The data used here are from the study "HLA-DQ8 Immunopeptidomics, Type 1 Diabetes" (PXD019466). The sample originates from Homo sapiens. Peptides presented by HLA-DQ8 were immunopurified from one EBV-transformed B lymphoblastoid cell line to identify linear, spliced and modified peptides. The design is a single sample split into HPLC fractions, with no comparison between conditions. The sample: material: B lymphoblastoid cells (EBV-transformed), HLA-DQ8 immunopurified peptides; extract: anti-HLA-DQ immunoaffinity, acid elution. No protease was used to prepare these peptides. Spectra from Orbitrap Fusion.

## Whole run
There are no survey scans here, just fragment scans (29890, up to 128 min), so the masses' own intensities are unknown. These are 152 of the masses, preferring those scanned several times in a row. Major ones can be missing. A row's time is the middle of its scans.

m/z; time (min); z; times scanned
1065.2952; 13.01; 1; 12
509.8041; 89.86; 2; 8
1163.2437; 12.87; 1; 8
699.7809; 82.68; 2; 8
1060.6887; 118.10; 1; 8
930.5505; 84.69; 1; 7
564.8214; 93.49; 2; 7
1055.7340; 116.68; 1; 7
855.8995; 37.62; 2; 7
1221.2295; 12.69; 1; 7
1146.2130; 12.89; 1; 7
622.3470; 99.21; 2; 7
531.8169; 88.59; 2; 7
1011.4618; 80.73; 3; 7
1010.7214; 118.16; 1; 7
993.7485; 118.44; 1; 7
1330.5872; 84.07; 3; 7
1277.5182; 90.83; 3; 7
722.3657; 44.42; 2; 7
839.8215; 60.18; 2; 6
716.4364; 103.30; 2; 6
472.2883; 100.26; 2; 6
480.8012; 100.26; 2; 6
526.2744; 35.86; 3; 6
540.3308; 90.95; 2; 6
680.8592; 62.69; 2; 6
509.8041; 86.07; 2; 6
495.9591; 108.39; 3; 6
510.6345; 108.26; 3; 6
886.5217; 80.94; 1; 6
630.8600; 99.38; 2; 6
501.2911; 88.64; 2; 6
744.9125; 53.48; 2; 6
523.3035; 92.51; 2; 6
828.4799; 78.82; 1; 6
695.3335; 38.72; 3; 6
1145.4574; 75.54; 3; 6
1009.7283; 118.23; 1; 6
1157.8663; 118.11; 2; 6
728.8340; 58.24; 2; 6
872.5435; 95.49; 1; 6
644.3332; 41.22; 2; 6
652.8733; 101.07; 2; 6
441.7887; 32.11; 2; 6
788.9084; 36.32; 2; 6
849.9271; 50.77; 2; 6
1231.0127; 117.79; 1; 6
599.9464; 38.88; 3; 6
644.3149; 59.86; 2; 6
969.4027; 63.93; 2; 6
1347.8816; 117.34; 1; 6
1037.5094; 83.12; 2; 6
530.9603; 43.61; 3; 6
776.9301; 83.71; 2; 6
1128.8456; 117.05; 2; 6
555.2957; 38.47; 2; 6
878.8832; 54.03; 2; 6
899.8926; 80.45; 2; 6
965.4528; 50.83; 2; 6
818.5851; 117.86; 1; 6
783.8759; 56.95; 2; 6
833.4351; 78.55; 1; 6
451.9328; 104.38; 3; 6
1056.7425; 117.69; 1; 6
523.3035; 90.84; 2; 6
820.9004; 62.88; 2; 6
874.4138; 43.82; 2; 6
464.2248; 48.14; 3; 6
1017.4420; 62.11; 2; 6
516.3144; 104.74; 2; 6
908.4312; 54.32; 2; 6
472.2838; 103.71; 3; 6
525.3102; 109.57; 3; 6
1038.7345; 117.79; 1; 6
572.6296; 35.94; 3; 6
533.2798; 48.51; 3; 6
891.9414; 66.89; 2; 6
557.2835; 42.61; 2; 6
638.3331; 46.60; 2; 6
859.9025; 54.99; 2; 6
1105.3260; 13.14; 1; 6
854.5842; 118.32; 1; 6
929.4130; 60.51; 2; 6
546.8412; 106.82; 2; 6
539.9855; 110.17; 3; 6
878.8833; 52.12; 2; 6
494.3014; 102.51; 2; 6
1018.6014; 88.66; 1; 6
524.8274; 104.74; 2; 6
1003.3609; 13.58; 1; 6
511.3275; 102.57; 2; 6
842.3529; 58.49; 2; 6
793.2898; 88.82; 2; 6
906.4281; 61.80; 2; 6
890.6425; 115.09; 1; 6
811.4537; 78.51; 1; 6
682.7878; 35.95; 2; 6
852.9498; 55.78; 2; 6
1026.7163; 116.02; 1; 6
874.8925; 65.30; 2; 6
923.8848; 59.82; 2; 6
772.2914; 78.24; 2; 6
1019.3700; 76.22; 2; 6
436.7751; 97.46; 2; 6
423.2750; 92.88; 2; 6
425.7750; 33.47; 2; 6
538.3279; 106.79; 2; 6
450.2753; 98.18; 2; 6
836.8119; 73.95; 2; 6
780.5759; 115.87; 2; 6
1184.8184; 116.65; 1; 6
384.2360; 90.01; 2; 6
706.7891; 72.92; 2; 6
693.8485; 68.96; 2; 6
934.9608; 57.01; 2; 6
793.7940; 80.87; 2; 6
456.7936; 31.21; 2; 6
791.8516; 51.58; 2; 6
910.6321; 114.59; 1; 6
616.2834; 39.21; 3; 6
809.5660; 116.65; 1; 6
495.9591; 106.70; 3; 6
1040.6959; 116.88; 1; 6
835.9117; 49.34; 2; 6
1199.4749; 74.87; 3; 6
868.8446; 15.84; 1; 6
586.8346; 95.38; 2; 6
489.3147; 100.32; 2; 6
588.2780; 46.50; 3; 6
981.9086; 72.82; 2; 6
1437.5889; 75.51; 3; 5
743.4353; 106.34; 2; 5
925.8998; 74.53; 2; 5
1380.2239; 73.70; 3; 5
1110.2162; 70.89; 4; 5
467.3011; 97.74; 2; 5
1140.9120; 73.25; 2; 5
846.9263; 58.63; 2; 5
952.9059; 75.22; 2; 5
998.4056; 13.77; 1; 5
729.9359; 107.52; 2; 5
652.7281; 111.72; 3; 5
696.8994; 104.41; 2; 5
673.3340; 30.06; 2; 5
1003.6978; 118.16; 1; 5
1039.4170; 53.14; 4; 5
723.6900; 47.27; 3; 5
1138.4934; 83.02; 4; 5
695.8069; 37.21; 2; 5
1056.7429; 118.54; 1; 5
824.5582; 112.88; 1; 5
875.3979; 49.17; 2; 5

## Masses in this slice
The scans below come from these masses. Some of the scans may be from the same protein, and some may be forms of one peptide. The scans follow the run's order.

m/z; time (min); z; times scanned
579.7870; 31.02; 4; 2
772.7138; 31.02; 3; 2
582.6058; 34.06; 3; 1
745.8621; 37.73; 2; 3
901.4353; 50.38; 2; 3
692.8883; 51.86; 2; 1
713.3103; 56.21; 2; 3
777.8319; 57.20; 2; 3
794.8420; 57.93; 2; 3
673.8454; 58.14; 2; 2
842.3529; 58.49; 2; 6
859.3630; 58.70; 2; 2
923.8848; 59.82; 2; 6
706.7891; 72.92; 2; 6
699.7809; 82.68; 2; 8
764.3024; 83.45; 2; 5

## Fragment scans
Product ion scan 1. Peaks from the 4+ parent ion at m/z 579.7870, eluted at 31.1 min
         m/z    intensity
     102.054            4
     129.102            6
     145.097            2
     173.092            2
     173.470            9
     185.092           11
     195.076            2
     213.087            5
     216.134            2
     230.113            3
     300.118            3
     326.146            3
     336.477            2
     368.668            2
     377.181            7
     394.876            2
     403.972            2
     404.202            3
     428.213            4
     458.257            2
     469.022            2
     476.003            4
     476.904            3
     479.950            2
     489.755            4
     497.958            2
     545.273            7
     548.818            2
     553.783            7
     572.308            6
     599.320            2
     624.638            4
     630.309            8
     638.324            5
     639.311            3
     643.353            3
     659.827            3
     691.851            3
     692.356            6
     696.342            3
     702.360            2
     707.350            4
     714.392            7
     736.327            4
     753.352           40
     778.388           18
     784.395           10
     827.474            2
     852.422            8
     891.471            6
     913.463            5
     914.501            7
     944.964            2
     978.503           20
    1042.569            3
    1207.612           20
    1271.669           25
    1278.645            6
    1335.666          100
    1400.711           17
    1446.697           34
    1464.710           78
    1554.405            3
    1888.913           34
Marked peaks: y5 at 707.350, y6 at 778.388, y7 at 891.471, y8 at 978.503, y8^2 at 489.755, y9^2 at 553.783, y10 at 1207.612, y11 at 1278.645, y12 at 1335.666, y13 at 1464.710, y18 at 1888.913, y18^2 at 944.964, y18^3 at 630.309, b2 at 213.087, b3 at 300.118, b4 at 428.213, b7 at 639.311, b8 at 753.352, b8^2 at 377.181, b9 at 852.422, y1-H2O at 129.102, y5-CH4SO at 643.353, y6-CH4SO at 714.392, y7-CH4SO at 827.474, y8-CH4SO at 914.501, y9-CH4SO at 1042.569, y9-NH3^2 at 545.273, y12-CH4SO at 1271.669, y12-NH3^2 at 659.827, y13-CH4SO at 1400.711, y13-H2O at 1446.697, b2-H2O at 195.076, b8-NH3 at 736.327, b8-NH3^2 at 368.668, a2 at 185.092, AT-CO internal at 145.097, AT internal at 173.092, SK internal at 216.134, TQ internal at 230.113, PGGN internal at 326.146, immonium E at 102.054
Matches:
  DPSKPGGNVEGATQSLAEQM[Oxidation]RK | almost certain

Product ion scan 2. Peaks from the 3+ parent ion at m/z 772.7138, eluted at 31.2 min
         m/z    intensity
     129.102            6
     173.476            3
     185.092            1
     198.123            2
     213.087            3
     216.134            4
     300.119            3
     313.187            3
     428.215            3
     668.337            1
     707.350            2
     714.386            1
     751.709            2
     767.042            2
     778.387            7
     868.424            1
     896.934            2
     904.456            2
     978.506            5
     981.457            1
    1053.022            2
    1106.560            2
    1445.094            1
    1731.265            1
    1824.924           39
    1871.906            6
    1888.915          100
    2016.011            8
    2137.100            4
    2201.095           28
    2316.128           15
The same neutral mass as scan 1, at another charge and at about the same time. Recurring here: that scan's b2, b3, b4, y5, y6, y8 and y18.
Marked peaks: y5 at 707.350, y6 at 778.387, y8 at 978.506, y9 at 1106.560, y12^2 at 668.337, y18 at 1888.915, y21 at 2201.095, b2 at 213.087, b3 at 300.119, b4 at 428.215, b10 at 981.457, y1-H2O at 129.102, y6-CH4SO at 714.386, y18-CH4SO at 1824.924, y18-NH3 at 1871.906, y21-CH4SO at 2137.100, a2 at 185.092, parent-NH3^3 at 767.042, parent at 2316.128, SK-H2O internal at 198.123, SK internal at 216.134, PSK internal at 313.187
Matches:
  DPSKPGGNVEGATQSLAEQM[Oxidation]RK | highly likely

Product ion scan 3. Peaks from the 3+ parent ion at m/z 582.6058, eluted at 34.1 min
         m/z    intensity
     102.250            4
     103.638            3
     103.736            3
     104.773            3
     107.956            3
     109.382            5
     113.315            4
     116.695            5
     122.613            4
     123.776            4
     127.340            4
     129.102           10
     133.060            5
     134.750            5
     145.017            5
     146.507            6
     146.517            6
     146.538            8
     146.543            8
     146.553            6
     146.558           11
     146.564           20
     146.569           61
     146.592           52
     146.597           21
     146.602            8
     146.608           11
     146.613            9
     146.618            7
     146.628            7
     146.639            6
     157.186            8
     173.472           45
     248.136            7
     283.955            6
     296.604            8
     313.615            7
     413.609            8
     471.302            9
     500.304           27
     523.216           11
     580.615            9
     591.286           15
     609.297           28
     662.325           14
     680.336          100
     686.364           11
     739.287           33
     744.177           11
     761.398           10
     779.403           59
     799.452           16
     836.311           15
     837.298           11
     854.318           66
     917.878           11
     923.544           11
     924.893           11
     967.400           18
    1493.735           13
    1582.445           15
Marked peaks: y1 at 133.060, y4 at 523.216, y6 at 739.287, y7 at 854.318, y8 at 967.400, b6 at 609.297, b7 at 680.336, b8 at 779.403, y7-H2O at 836.311, y7-NH3 at 837.298, b6-H2O at 591.286, b7-H2O at 662.325, b8-H2O at 761.398
Matches:
  EHGATLAVIDSEKDM[Oxidation]N | highly likely

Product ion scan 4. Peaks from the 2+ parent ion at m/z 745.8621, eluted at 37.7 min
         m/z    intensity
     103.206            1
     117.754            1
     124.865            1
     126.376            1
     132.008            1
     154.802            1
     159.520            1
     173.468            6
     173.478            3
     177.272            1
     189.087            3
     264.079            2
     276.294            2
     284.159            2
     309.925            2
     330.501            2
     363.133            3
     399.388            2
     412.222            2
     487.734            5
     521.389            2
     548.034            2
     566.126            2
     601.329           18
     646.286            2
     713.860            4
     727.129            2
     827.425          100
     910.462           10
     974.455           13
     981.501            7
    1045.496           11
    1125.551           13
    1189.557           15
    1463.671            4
Marked peaks: y5 at 601.329, y7 at 827.425, y8 at 974.455, y8^2 at 487.734, y9 at 1045.496, y11 at 1189.557, b2 at 189.087, y8-CH4SO at 910.462, y9-CH4SO at 981.501, y11-CH4SO at 1125.551, b3-H2O at 284.159, b7-H2O at 646.286, parent-CH4SO^2 at 713.860, GSAM[Oxidation] internal at 363.133
Matches:
  TSLGSAM[Oxidation]PEPESLR | highly likely

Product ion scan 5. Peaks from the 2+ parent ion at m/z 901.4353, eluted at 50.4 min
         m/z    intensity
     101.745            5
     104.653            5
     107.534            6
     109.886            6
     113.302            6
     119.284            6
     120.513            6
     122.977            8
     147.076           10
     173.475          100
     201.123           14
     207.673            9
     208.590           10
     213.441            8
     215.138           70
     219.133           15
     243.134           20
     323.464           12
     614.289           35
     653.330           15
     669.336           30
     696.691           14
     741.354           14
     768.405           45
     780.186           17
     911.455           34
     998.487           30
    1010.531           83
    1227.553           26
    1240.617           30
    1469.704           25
Marked peaks: y2 at 219.133, b2 at 243.134, b6 at 741.354, b8 at 911.455, b9 at 1010.531, b11 at 1240.617, b13 at 1469.704, y2-H2O at 201.123, a2 at 215.138, PTYHGI internal at 669.336
Matches:
  LEPTYHGIVTENDNTV | highly likely

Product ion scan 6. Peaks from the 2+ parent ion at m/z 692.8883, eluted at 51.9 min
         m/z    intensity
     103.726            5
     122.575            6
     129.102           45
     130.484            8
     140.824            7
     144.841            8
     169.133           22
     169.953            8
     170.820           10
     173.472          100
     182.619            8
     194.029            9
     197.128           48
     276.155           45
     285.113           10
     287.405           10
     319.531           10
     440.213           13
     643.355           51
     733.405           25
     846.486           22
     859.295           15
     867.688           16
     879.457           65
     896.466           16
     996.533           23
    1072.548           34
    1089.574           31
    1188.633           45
Marked peaks: y2 at 276.155, y7 at 733.405, y8 at 846.486, y10 at 1089.574, y11 at 1188.633, y12^2 at 643.355, b2 at 197.128, b10 at 996.533, y10-NH3 at 1072.548, b9-H2O at 879.457, a2 at 169.133, PVQD internal at 440.213
Matches:
  VPVQDLGSTVIKE | almost certain

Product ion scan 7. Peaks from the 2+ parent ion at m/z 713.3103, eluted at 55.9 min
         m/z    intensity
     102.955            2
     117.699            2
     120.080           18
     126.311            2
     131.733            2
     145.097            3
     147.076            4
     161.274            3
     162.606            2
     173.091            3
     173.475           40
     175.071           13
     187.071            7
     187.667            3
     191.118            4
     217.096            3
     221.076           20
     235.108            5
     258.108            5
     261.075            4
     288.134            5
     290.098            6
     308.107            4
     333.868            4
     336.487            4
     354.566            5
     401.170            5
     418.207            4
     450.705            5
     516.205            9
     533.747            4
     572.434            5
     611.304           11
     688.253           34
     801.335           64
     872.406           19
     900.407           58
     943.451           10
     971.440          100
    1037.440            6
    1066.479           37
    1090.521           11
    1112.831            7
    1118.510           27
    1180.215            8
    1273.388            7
Marked peaks: y2 at 221.076, y3 at 308.107, b4 at 516.205, b6 at 688.253, b7 at 801.335, b8 at 900.407, b8^2 at 450.705, b9 at 971.440, b10 at 1118.510, y3-H2O at 290.098, a8 at 872.406, a9 at 943.451, a10 at 1090.521, SS-CO internal at 147.076, SS internal at 175.071, FS-H2O internal at 217.096, FS internal at 235.108, immonium F at 120.080
Matches:
  RDEDGDLVAFSSD | almost certain

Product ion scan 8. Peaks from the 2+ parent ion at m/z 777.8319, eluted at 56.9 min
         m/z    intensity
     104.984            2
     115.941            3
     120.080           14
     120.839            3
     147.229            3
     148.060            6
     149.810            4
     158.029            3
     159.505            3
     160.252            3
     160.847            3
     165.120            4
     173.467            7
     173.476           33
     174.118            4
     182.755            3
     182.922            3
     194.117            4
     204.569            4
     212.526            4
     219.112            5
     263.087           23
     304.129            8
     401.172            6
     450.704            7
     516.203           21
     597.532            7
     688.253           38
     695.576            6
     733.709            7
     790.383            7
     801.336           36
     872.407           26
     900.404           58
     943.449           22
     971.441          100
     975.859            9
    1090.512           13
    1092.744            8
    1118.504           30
Against scan 7, this peptide measures about 129.04 Da heavier. Shared peaks include scan 7's b4, b6, b7, b8, b8^2, b9 and b10.
Marked peaks: y1 at 148.060, y2 at 263.087, b4 at 516.203, b6 at 688.253, b7 at 801.336, b8 at 900.404, b8^2 at 450.704, b9 at 971.441, b10 at 1118.504, a8 at 872.407, a9 at 943.449, a10 at 1090.512, AF internal at 219.112, immonium F at 120.080
Matches:
  RDEDGDLVAFSSDE | almost certain

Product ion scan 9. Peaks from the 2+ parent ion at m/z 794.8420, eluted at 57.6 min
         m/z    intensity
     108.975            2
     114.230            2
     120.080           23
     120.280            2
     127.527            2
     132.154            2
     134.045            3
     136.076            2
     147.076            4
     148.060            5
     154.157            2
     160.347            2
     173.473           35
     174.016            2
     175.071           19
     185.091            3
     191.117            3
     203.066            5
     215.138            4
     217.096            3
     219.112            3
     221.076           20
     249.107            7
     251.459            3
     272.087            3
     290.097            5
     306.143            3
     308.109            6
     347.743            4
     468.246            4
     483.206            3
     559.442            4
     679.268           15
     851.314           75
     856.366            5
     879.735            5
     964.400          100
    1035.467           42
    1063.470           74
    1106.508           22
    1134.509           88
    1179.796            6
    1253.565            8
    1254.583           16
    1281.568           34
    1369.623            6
Relative to scan 7, the neutral mass is about 163.06 Da heavier. Shared peaks include that scan's y2 and y3. Shifted by that mass: scan 7's b4 to 679.268 (b5 here), b6 to 851.314 (b7 here), b7 to 964.400 (b8 here), b8 to 1063.470 (b9 here), b9 to 1134.509 (b10 here).
Marked peaks: y1 at 134.045, y2 at 221.076, y3 at 308.109, b5 at 679.268, b7 at 851.314, b8 at 964.400, b9 at 1063.470, b10 at 1134.509, b11 at 1281.568, y2-H2O at 203.066, y3-H2O at 290.097, a9 at 1035.467, a10 at 1106.508, SS-CO internal at 147.076, SS internal at 175.071, AF-CO internal at 191.117, AF internal at 219.112, AFS internal at 306.143, immonium F at 120.080, immonium Y at 136.076
Matches:
  YRDEDGDLVAFSSD | almost certain

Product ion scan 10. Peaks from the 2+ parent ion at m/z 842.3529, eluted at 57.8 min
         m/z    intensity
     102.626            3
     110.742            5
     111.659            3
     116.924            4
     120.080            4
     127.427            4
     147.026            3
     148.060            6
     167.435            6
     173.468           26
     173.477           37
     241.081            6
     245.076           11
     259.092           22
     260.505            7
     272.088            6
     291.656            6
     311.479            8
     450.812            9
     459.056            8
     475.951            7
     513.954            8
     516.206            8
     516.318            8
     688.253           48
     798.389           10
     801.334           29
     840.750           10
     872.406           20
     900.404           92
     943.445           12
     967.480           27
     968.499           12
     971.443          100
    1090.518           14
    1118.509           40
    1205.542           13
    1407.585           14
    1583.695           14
Relative to scan 8, this peptide measures about 129.04 Da heavier. Shared peaks include scan 8's b4, b6, b7, b8, b9, b10 and y1.
Marked peaks: y1 at 148.060, b4 at 516.206, b6 at 688.253, b7 at 801.334, b8 at 900.404, b9 at 971.443, b10 at 1118.509, b11 at 1205.542, y2-H2O at 259.092, a8 at 872.406, a9 at 943.445, a10 at 1090.518, DE internal at 245.076, immonium F at 120.080
Matches:
  RDEDGDLVAFSSDEE | almost certain

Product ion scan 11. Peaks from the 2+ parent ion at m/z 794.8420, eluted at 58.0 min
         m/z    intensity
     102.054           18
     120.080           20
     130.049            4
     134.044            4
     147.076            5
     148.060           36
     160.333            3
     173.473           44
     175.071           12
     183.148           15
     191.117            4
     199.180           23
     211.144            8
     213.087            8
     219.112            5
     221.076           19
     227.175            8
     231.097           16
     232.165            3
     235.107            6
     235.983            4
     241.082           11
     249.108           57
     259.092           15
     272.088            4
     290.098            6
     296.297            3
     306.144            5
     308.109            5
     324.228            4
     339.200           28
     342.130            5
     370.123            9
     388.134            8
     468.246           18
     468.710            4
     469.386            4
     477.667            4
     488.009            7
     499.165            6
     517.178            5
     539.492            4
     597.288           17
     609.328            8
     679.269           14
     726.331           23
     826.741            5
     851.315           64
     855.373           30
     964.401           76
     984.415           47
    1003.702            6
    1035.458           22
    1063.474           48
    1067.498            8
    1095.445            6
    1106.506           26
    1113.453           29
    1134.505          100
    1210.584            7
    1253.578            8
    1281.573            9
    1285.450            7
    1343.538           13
Same precursor as scan 9 and at about the same time. Shared peaks include scan 9's b7, b8, b9, b10, b11, y1, y2 and y3.
Marked peaks: y1 at 134.044, y2 at 221.076, y3 at 308.109, b5 at 679.269, b7 at 851.315, b8 at 964.401, b9 at 1063.474, b10 at 1134.505, b11 at 1281.573, y3-H2O at 290.098, a10 at 1106.506, a11 at 1253.578, AFS internal at 306.144, immonium E at 102.054, immonium F at 120.080
Matches:
  YRDEDGDLVAFSSD | almost certain

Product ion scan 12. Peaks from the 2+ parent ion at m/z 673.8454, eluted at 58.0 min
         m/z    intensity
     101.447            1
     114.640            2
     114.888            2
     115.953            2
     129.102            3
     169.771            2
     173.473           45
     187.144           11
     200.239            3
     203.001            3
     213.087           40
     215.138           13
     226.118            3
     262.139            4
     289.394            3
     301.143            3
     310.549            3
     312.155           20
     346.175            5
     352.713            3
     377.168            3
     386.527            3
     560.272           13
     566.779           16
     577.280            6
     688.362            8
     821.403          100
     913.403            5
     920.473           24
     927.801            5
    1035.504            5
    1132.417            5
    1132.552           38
Marked peaks: y2 at 262.139, y3 at 377.168, y5 at 577.280, y7 at 821.403, y8 at 920.473, y9 at 1035.504, y10 at 1132.552, y10^2 at 566.779, b2 at 215.138, a2 at 187.144, PD internal at 213.087, PDV internal at 312.155, PFT internal at 346.175, PFTVD internal at 560.272, PFTVDK internal at 688.362
Matches:
  ITPDVPFTVDKD | almost certain

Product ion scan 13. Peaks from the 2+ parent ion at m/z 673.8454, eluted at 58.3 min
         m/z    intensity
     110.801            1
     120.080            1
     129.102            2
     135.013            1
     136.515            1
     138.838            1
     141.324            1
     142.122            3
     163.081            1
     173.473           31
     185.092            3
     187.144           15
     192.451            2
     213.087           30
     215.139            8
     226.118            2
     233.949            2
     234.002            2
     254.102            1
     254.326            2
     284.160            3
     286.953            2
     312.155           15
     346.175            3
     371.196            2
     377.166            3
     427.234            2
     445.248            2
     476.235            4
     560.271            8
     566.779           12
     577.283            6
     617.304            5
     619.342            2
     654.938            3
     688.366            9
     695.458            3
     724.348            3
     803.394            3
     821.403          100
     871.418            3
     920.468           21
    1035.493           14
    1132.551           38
The same precursor as scan 12 and at about the same time. Shared peaks include that scan's b2, y3, y5, y7, y8, y9, y10 and y10^2.
Marked peaks: y3 at 377.166, y4 at 476.235, y5 at 577.283, y6 at 724.348, y7 at 821.403, y8 at 920.468, y9 at 1035.493, y10 at 1132.551, y10^2 at 566.779, y11^2 at 617.304, b2 at 215.139, y7-H2O at 803.394, a2 at 187.144, PD-CO internal at 185.092, PD internal at 213.087, PDV internal at 312.155, PFT internal at 346.175, PFTVD internal at 560.271, PFTVDK internal at 688.366, immonium F at 120.080
Matches:
  ITPDVPFTVDKD | almost certain

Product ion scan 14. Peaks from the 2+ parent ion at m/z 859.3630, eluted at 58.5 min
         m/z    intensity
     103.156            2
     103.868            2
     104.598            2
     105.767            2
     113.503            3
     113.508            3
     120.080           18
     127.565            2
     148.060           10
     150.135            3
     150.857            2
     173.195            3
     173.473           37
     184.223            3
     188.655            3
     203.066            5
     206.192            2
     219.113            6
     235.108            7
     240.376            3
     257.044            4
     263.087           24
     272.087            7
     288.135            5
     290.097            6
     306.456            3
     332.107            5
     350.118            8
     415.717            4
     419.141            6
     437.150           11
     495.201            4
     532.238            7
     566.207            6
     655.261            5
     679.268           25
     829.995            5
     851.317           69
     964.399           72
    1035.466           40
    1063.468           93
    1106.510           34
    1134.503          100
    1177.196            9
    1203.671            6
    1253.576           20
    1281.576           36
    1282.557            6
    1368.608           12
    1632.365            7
Relative to scan 9, this peptide measures about 129.04 Da heavier. Recurring here: scan 9's b5, b7, b8, b9, b10 and b11. Moved by the same mass: that scan's y1 to 263.087 (y2 here), y2 to 350.118 (y3 here), y3 to 437.150 (y4 here).
Marked peaks: y1 at 148.060, y2 at 263.087, y3 at 350.118, y4 at 437.150, y6 at 655.261, b5 at 679.268, b7 at 851.317, b8 at 964.399, b9 at 1063.468, b9^2 at 532.238, b10 at 1134.503, b11 at 1281.576, b12 at 1368.608, y3-H2O at 332.107, y4-H2O at 419.141, y5-H2O at 566.207, a9 at 1035.466, a10 at 1106.510, a11 at 1253.576, SD internal at 203.066, AF internal at 219.113, FS internal at 235.108, SSD-H2O internal at 272.087, SSD internal at 290.097, immonium F at 120.080
Matches:
  YRDEDGDLVAFSSDE | almost certain

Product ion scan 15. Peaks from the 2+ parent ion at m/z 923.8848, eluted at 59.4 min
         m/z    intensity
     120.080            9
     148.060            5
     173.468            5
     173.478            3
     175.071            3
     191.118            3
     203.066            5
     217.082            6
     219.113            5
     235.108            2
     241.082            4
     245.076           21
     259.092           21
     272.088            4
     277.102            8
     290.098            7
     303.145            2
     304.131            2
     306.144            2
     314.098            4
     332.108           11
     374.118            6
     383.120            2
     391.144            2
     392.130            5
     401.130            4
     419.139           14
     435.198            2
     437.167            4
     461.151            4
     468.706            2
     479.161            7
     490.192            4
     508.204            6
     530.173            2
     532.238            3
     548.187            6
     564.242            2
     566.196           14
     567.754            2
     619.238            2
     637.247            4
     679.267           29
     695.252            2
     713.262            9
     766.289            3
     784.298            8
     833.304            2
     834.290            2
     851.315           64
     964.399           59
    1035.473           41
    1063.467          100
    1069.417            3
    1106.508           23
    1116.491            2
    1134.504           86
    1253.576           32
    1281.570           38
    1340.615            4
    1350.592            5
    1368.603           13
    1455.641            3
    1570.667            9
Relative to scan 14, the neutral mass is about 129.04 Da heavier. Recurring here: scan 14's b7, b8, b9, b9^2, b10, b11, b12 and y1. Shifted by that mass: scan 14's y2 to 392.130 (y3 here), y3 to 479.161 (y4 here), y4 to 566.196 (y5 here), y6 to 784.298 (y7 here).
Marked peaks: y1 at 148.060, y2 at 277.102, y3 at 392.130, y4 at 479.161, y5 at 566.196, y6 at 713.262, y7 at 784.298, b3 at 435.198, b4 at 564.242, b5 at 679.267, b7 at 851.315, b8 at 964.399, b9 at 1063.467, b9^2 at 532.238, b10 at 1134.504, b10^2 at 567.754, b11 at 1281.570, b12 at 1368.603, b13 at 1455.641, b14 at 1570.667, y2-H2O at 259.092, y3-H2O at 374.118, y4-H2O at 461.151, y5-H2O at 548.187, y6-H2O at 695.252, y7-H2O at 766.289, b2-NH3 at 303.145, b7-H2O at 833.304, b7-NH3 at 834.290, b10-H2O at 1116.491, b12-H2O at 1350.592, a9 at 1035.473, a10 at 1106.508, a11 at 1253.576, a12 at 1340.615, SS internal at 175.071, AF-CO internal at 191.118, SD internal at 203.066, DE-CO internal at 217.082, AF internal at 219.113, FS internal at 235.108, DE internal at 245.076, SSD-H2O internal at 272.088, SSD internal at 290.098, AFS internal at 306.144, SDE-H2O internal at 314.098, SDE internal at 332.108, SSDE internal at 419.139, FSSD internal at 437.167, immonium F at 120.080
Matches:
  YRDEDGDLVAFSSDEE | almost certain

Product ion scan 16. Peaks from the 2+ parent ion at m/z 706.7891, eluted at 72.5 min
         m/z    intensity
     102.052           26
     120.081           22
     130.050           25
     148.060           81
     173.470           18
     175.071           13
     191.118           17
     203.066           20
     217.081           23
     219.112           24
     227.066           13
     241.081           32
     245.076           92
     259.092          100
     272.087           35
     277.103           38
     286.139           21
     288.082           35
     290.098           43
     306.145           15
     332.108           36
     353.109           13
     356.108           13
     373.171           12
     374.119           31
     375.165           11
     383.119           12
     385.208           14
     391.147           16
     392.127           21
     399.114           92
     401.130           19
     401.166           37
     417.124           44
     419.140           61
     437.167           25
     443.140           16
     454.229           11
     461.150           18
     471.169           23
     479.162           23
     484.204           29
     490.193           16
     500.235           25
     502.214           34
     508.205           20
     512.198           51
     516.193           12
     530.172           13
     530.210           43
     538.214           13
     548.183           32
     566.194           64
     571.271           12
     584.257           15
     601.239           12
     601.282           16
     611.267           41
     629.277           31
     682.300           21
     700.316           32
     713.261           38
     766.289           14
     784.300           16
Against scan 10, the neutral mass is about 271.13 Da lighter. Recurring here: that scan's y1. Moved by the same mass: that scan's b4 to 245.076 (b2 here), b6 to 417.124 (b4 here), b7 to 530.210 (b5 here), b8 to 629.277 (b6 here), b9 to 700.316 (b7 here).
Marked peaks: y1 at 148.060, y2 at 277.103, y3 at 392.127, y4 at 479.162, y5 at 566.194, y6 at 713.261, y7 at 784.300, b2 at 245.076, b4 at 417.124, b5 at 530.210, b6 at 629.277, b7 at 700.316, y1-H2O at 130.050, y2-H2O at 259.092, y3-H2O at 374.119, y4-H2O at 461.150, y5-H2O at 548.183, y7-H2O at 766.289, b2-H2O at 227.066, b4-H2O at 399.114, b5-H2O at 512.198, b6-H2O at 611.267, b7-H2O at 682.300, a2 at 217.081, a5 at 502.214, a6 at 601.282, SS internal at 175.071, AF-CO internal at 191.118, SD internal at 203.066, AF internal at 219.112, SSD-H2O internal at 272.087, GDL internal at 286.139, DGD internal at 288.082, SSD internal at 290.098, AFS internal at 306.145, SDE internal at 332.108, GDLV internal at 385.208, DGDL internal at 401.166, SSDE internal at 419.140, FSSD internal at 437.167, immonium F at 120.081
Matches:
  EDGDLVAFSSDEE | almost certain

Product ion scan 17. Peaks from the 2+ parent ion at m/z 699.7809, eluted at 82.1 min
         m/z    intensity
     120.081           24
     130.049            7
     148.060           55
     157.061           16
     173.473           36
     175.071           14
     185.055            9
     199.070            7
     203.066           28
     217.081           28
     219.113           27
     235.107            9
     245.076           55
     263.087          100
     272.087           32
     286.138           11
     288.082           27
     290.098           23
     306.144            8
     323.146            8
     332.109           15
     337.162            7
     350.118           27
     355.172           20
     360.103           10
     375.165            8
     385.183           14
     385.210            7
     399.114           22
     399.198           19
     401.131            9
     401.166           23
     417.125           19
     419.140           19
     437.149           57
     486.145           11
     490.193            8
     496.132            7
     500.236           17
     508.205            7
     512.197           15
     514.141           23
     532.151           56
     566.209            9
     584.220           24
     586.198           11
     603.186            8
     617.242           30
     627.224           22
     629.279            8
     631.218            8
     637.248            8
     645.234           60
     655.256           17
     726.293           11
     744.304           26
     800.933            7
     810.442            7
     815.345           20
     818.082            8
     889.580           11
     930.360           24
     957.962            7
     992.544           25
Relative to scan 8, this peptide measures about 156.10 Da lighter. The peaks in common include scan 8's y1 and y2. Shifted by that mass: scan 8's b4 to 360.103 (b3 here), b6 to 532.151 (b5 here), b7 to 645.234 (b6 here), b8 to 744.304 (b7 here), b9 to 815.345 (b8 here).
Marked peaks: y1 at 148.060, y2 at 263.087, y3 at 350.118, y4 at 437.149, y5 at 584.220, y6 at 655.256, b2 at 245.076, b3 at 360.103, b4 at 417.125, b5 at 532.151, b6 at 645.234, b7 at 744.304, b8 at 815.345, y1-H2O at 130.049, y4-H2O at 419.140, y5-H2O at 566.209, y6-H2O at 637.248, b4-H2O at 399.114, b5-H2O at 514.141, b6-H2O at 627.224, b7-H2O at 726.293, a2 at 217.081, a3 at 332.109, a6 at 617.242, SS-H2O internal at 157.061, SS internal at 175.071, SD-H2O internal at 185.055, SD internal at 203.066, AF internal at 219.113, FS internal at 235.107, SSD-H2O internal at 272.087, GDL internal at 286.138, DGD internal at 288.082, SSD internal at 290.098, AFS internal at 306.144, GDLV internal at 385.210, DGDL internal at 401.166, immonium F at 120.081
Matches:
  DEDGDLVAFSSDE | almost certain

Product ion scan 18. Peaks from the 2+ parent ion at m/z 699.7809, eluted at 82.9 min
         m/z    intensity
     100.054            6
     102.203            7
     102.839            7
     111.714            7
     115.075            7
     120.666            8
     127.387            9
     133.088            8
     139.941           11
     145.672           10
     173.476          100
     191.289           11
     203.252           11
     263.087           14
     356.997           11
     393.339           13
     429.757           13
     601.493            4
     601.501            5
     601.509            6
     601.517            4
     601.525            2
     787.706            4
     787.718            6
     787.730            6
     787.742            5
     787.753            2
Marked peaks: -
Matches: unidentified

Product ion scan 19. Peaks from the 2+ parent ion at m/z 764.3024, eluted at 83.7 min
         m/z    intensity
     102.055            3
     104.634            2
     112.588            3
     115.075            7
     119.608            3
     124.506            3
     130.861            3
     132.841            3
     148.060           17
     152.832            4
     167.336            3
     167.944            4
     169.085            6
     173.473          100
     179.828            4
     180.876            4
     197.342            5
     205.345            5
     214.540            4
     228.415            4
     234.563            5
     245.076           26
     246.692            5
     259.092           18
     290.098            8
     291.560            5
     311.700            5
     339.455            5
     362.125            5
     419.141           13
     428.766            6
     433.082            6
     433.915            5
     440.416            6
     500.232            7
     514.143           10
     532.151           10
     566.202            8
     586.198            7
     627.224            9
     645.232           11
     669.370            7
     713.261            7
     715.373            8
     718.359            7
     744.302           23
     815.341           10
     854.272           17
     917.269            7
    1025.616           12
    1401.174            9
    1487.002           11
Against scan 16, the neutral mass is about 115.03 Da heavier. Recurring here: that scan's y1 and y6. Moved by the same mass: that scan's b4 to 532.151 (b5 here), b5 to 645.232 (b6 here), b6 to 744.302 (b7 here), b7 to 815.341 (b8 here).
Marked peaks: y1 at 148.060, y6 at 713.261, b2 at 245.076, b5 at 532.151, b6 at 645.232, b7 at 744.302, b8 at 815.341, y2-H2O at 259.092, b5-H2O at 514.143, b6-H2O at 627.224, SSD internal at 290.098, SSDE internal at 419.141, immonium E at 102.055
Matches:
  DEDGDLVAFSSDEE | almost certain

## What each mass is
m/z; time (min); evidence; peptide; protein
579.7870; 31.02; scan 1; DPSKPGGNVEGATQSLAEQM[Oxidation]RK; SQSTM1
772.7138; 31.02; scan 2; DPSKPGGNVEGATQSLAEQM[Oxidation]RK; SQSTM1
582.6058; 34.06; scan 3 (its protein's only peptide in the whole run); EHGATLAVIDSEKDM[Oxidation]N; CD69 (rests on one peptide)
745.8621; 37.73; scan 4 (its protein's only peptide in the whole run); TSLGSAM[Oxidation]PEPESLR; EFCAB14 (rests on one peptide)
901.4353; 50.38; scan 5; LEPTYHGIVTENDNTV; CLSTN1
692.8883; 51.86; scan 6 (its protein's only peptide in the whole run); VPVQDLGSTVIKE; ACAT2 (rests on one peptide)
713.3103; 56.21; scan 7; RDEDGDLVAFSSD; SQSTM1
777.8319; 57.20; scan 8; RDEDGDLVAFSSDE; SQSTM1
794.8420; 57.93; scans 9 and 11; YRDEDGDLVAFSSD; SQSTM1
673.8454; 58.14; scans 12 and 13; ITPDVPFTVDKD; CLSTN1
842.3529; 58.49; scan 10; RDEDGDLVAFSSDEE; SQSTM1
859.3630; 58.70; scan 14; YRDEDGDLVAFSSDE; SQSTM1
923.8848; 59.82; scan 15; YRDEDGDLVAFSSDEE; SQSTM1
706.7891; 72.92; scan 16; EDGDLVAFSSDEE; SQSTM1
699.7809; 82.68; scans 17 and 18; DEDGDLVAFSSDE; SQSTM1
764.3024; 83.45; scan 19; DEDGDLVAFSSDEE; SQSTM1

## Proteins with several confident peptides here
- Scans 1, 2, 7, 8, 9, 10, 11, 14, 15, 16, 17 and 19: 10 peptides of Sequestosome-1 (SQSTM1, Q13501). These scans cover residues 67-82 and 292-313 of its 440 residues.
- Scans 5, 12 and 13: 2 peptides of Calsyntenin-1 (CLSTN1, O94985). These scans cover residues 38-53 and 205-216 of its 981 residues.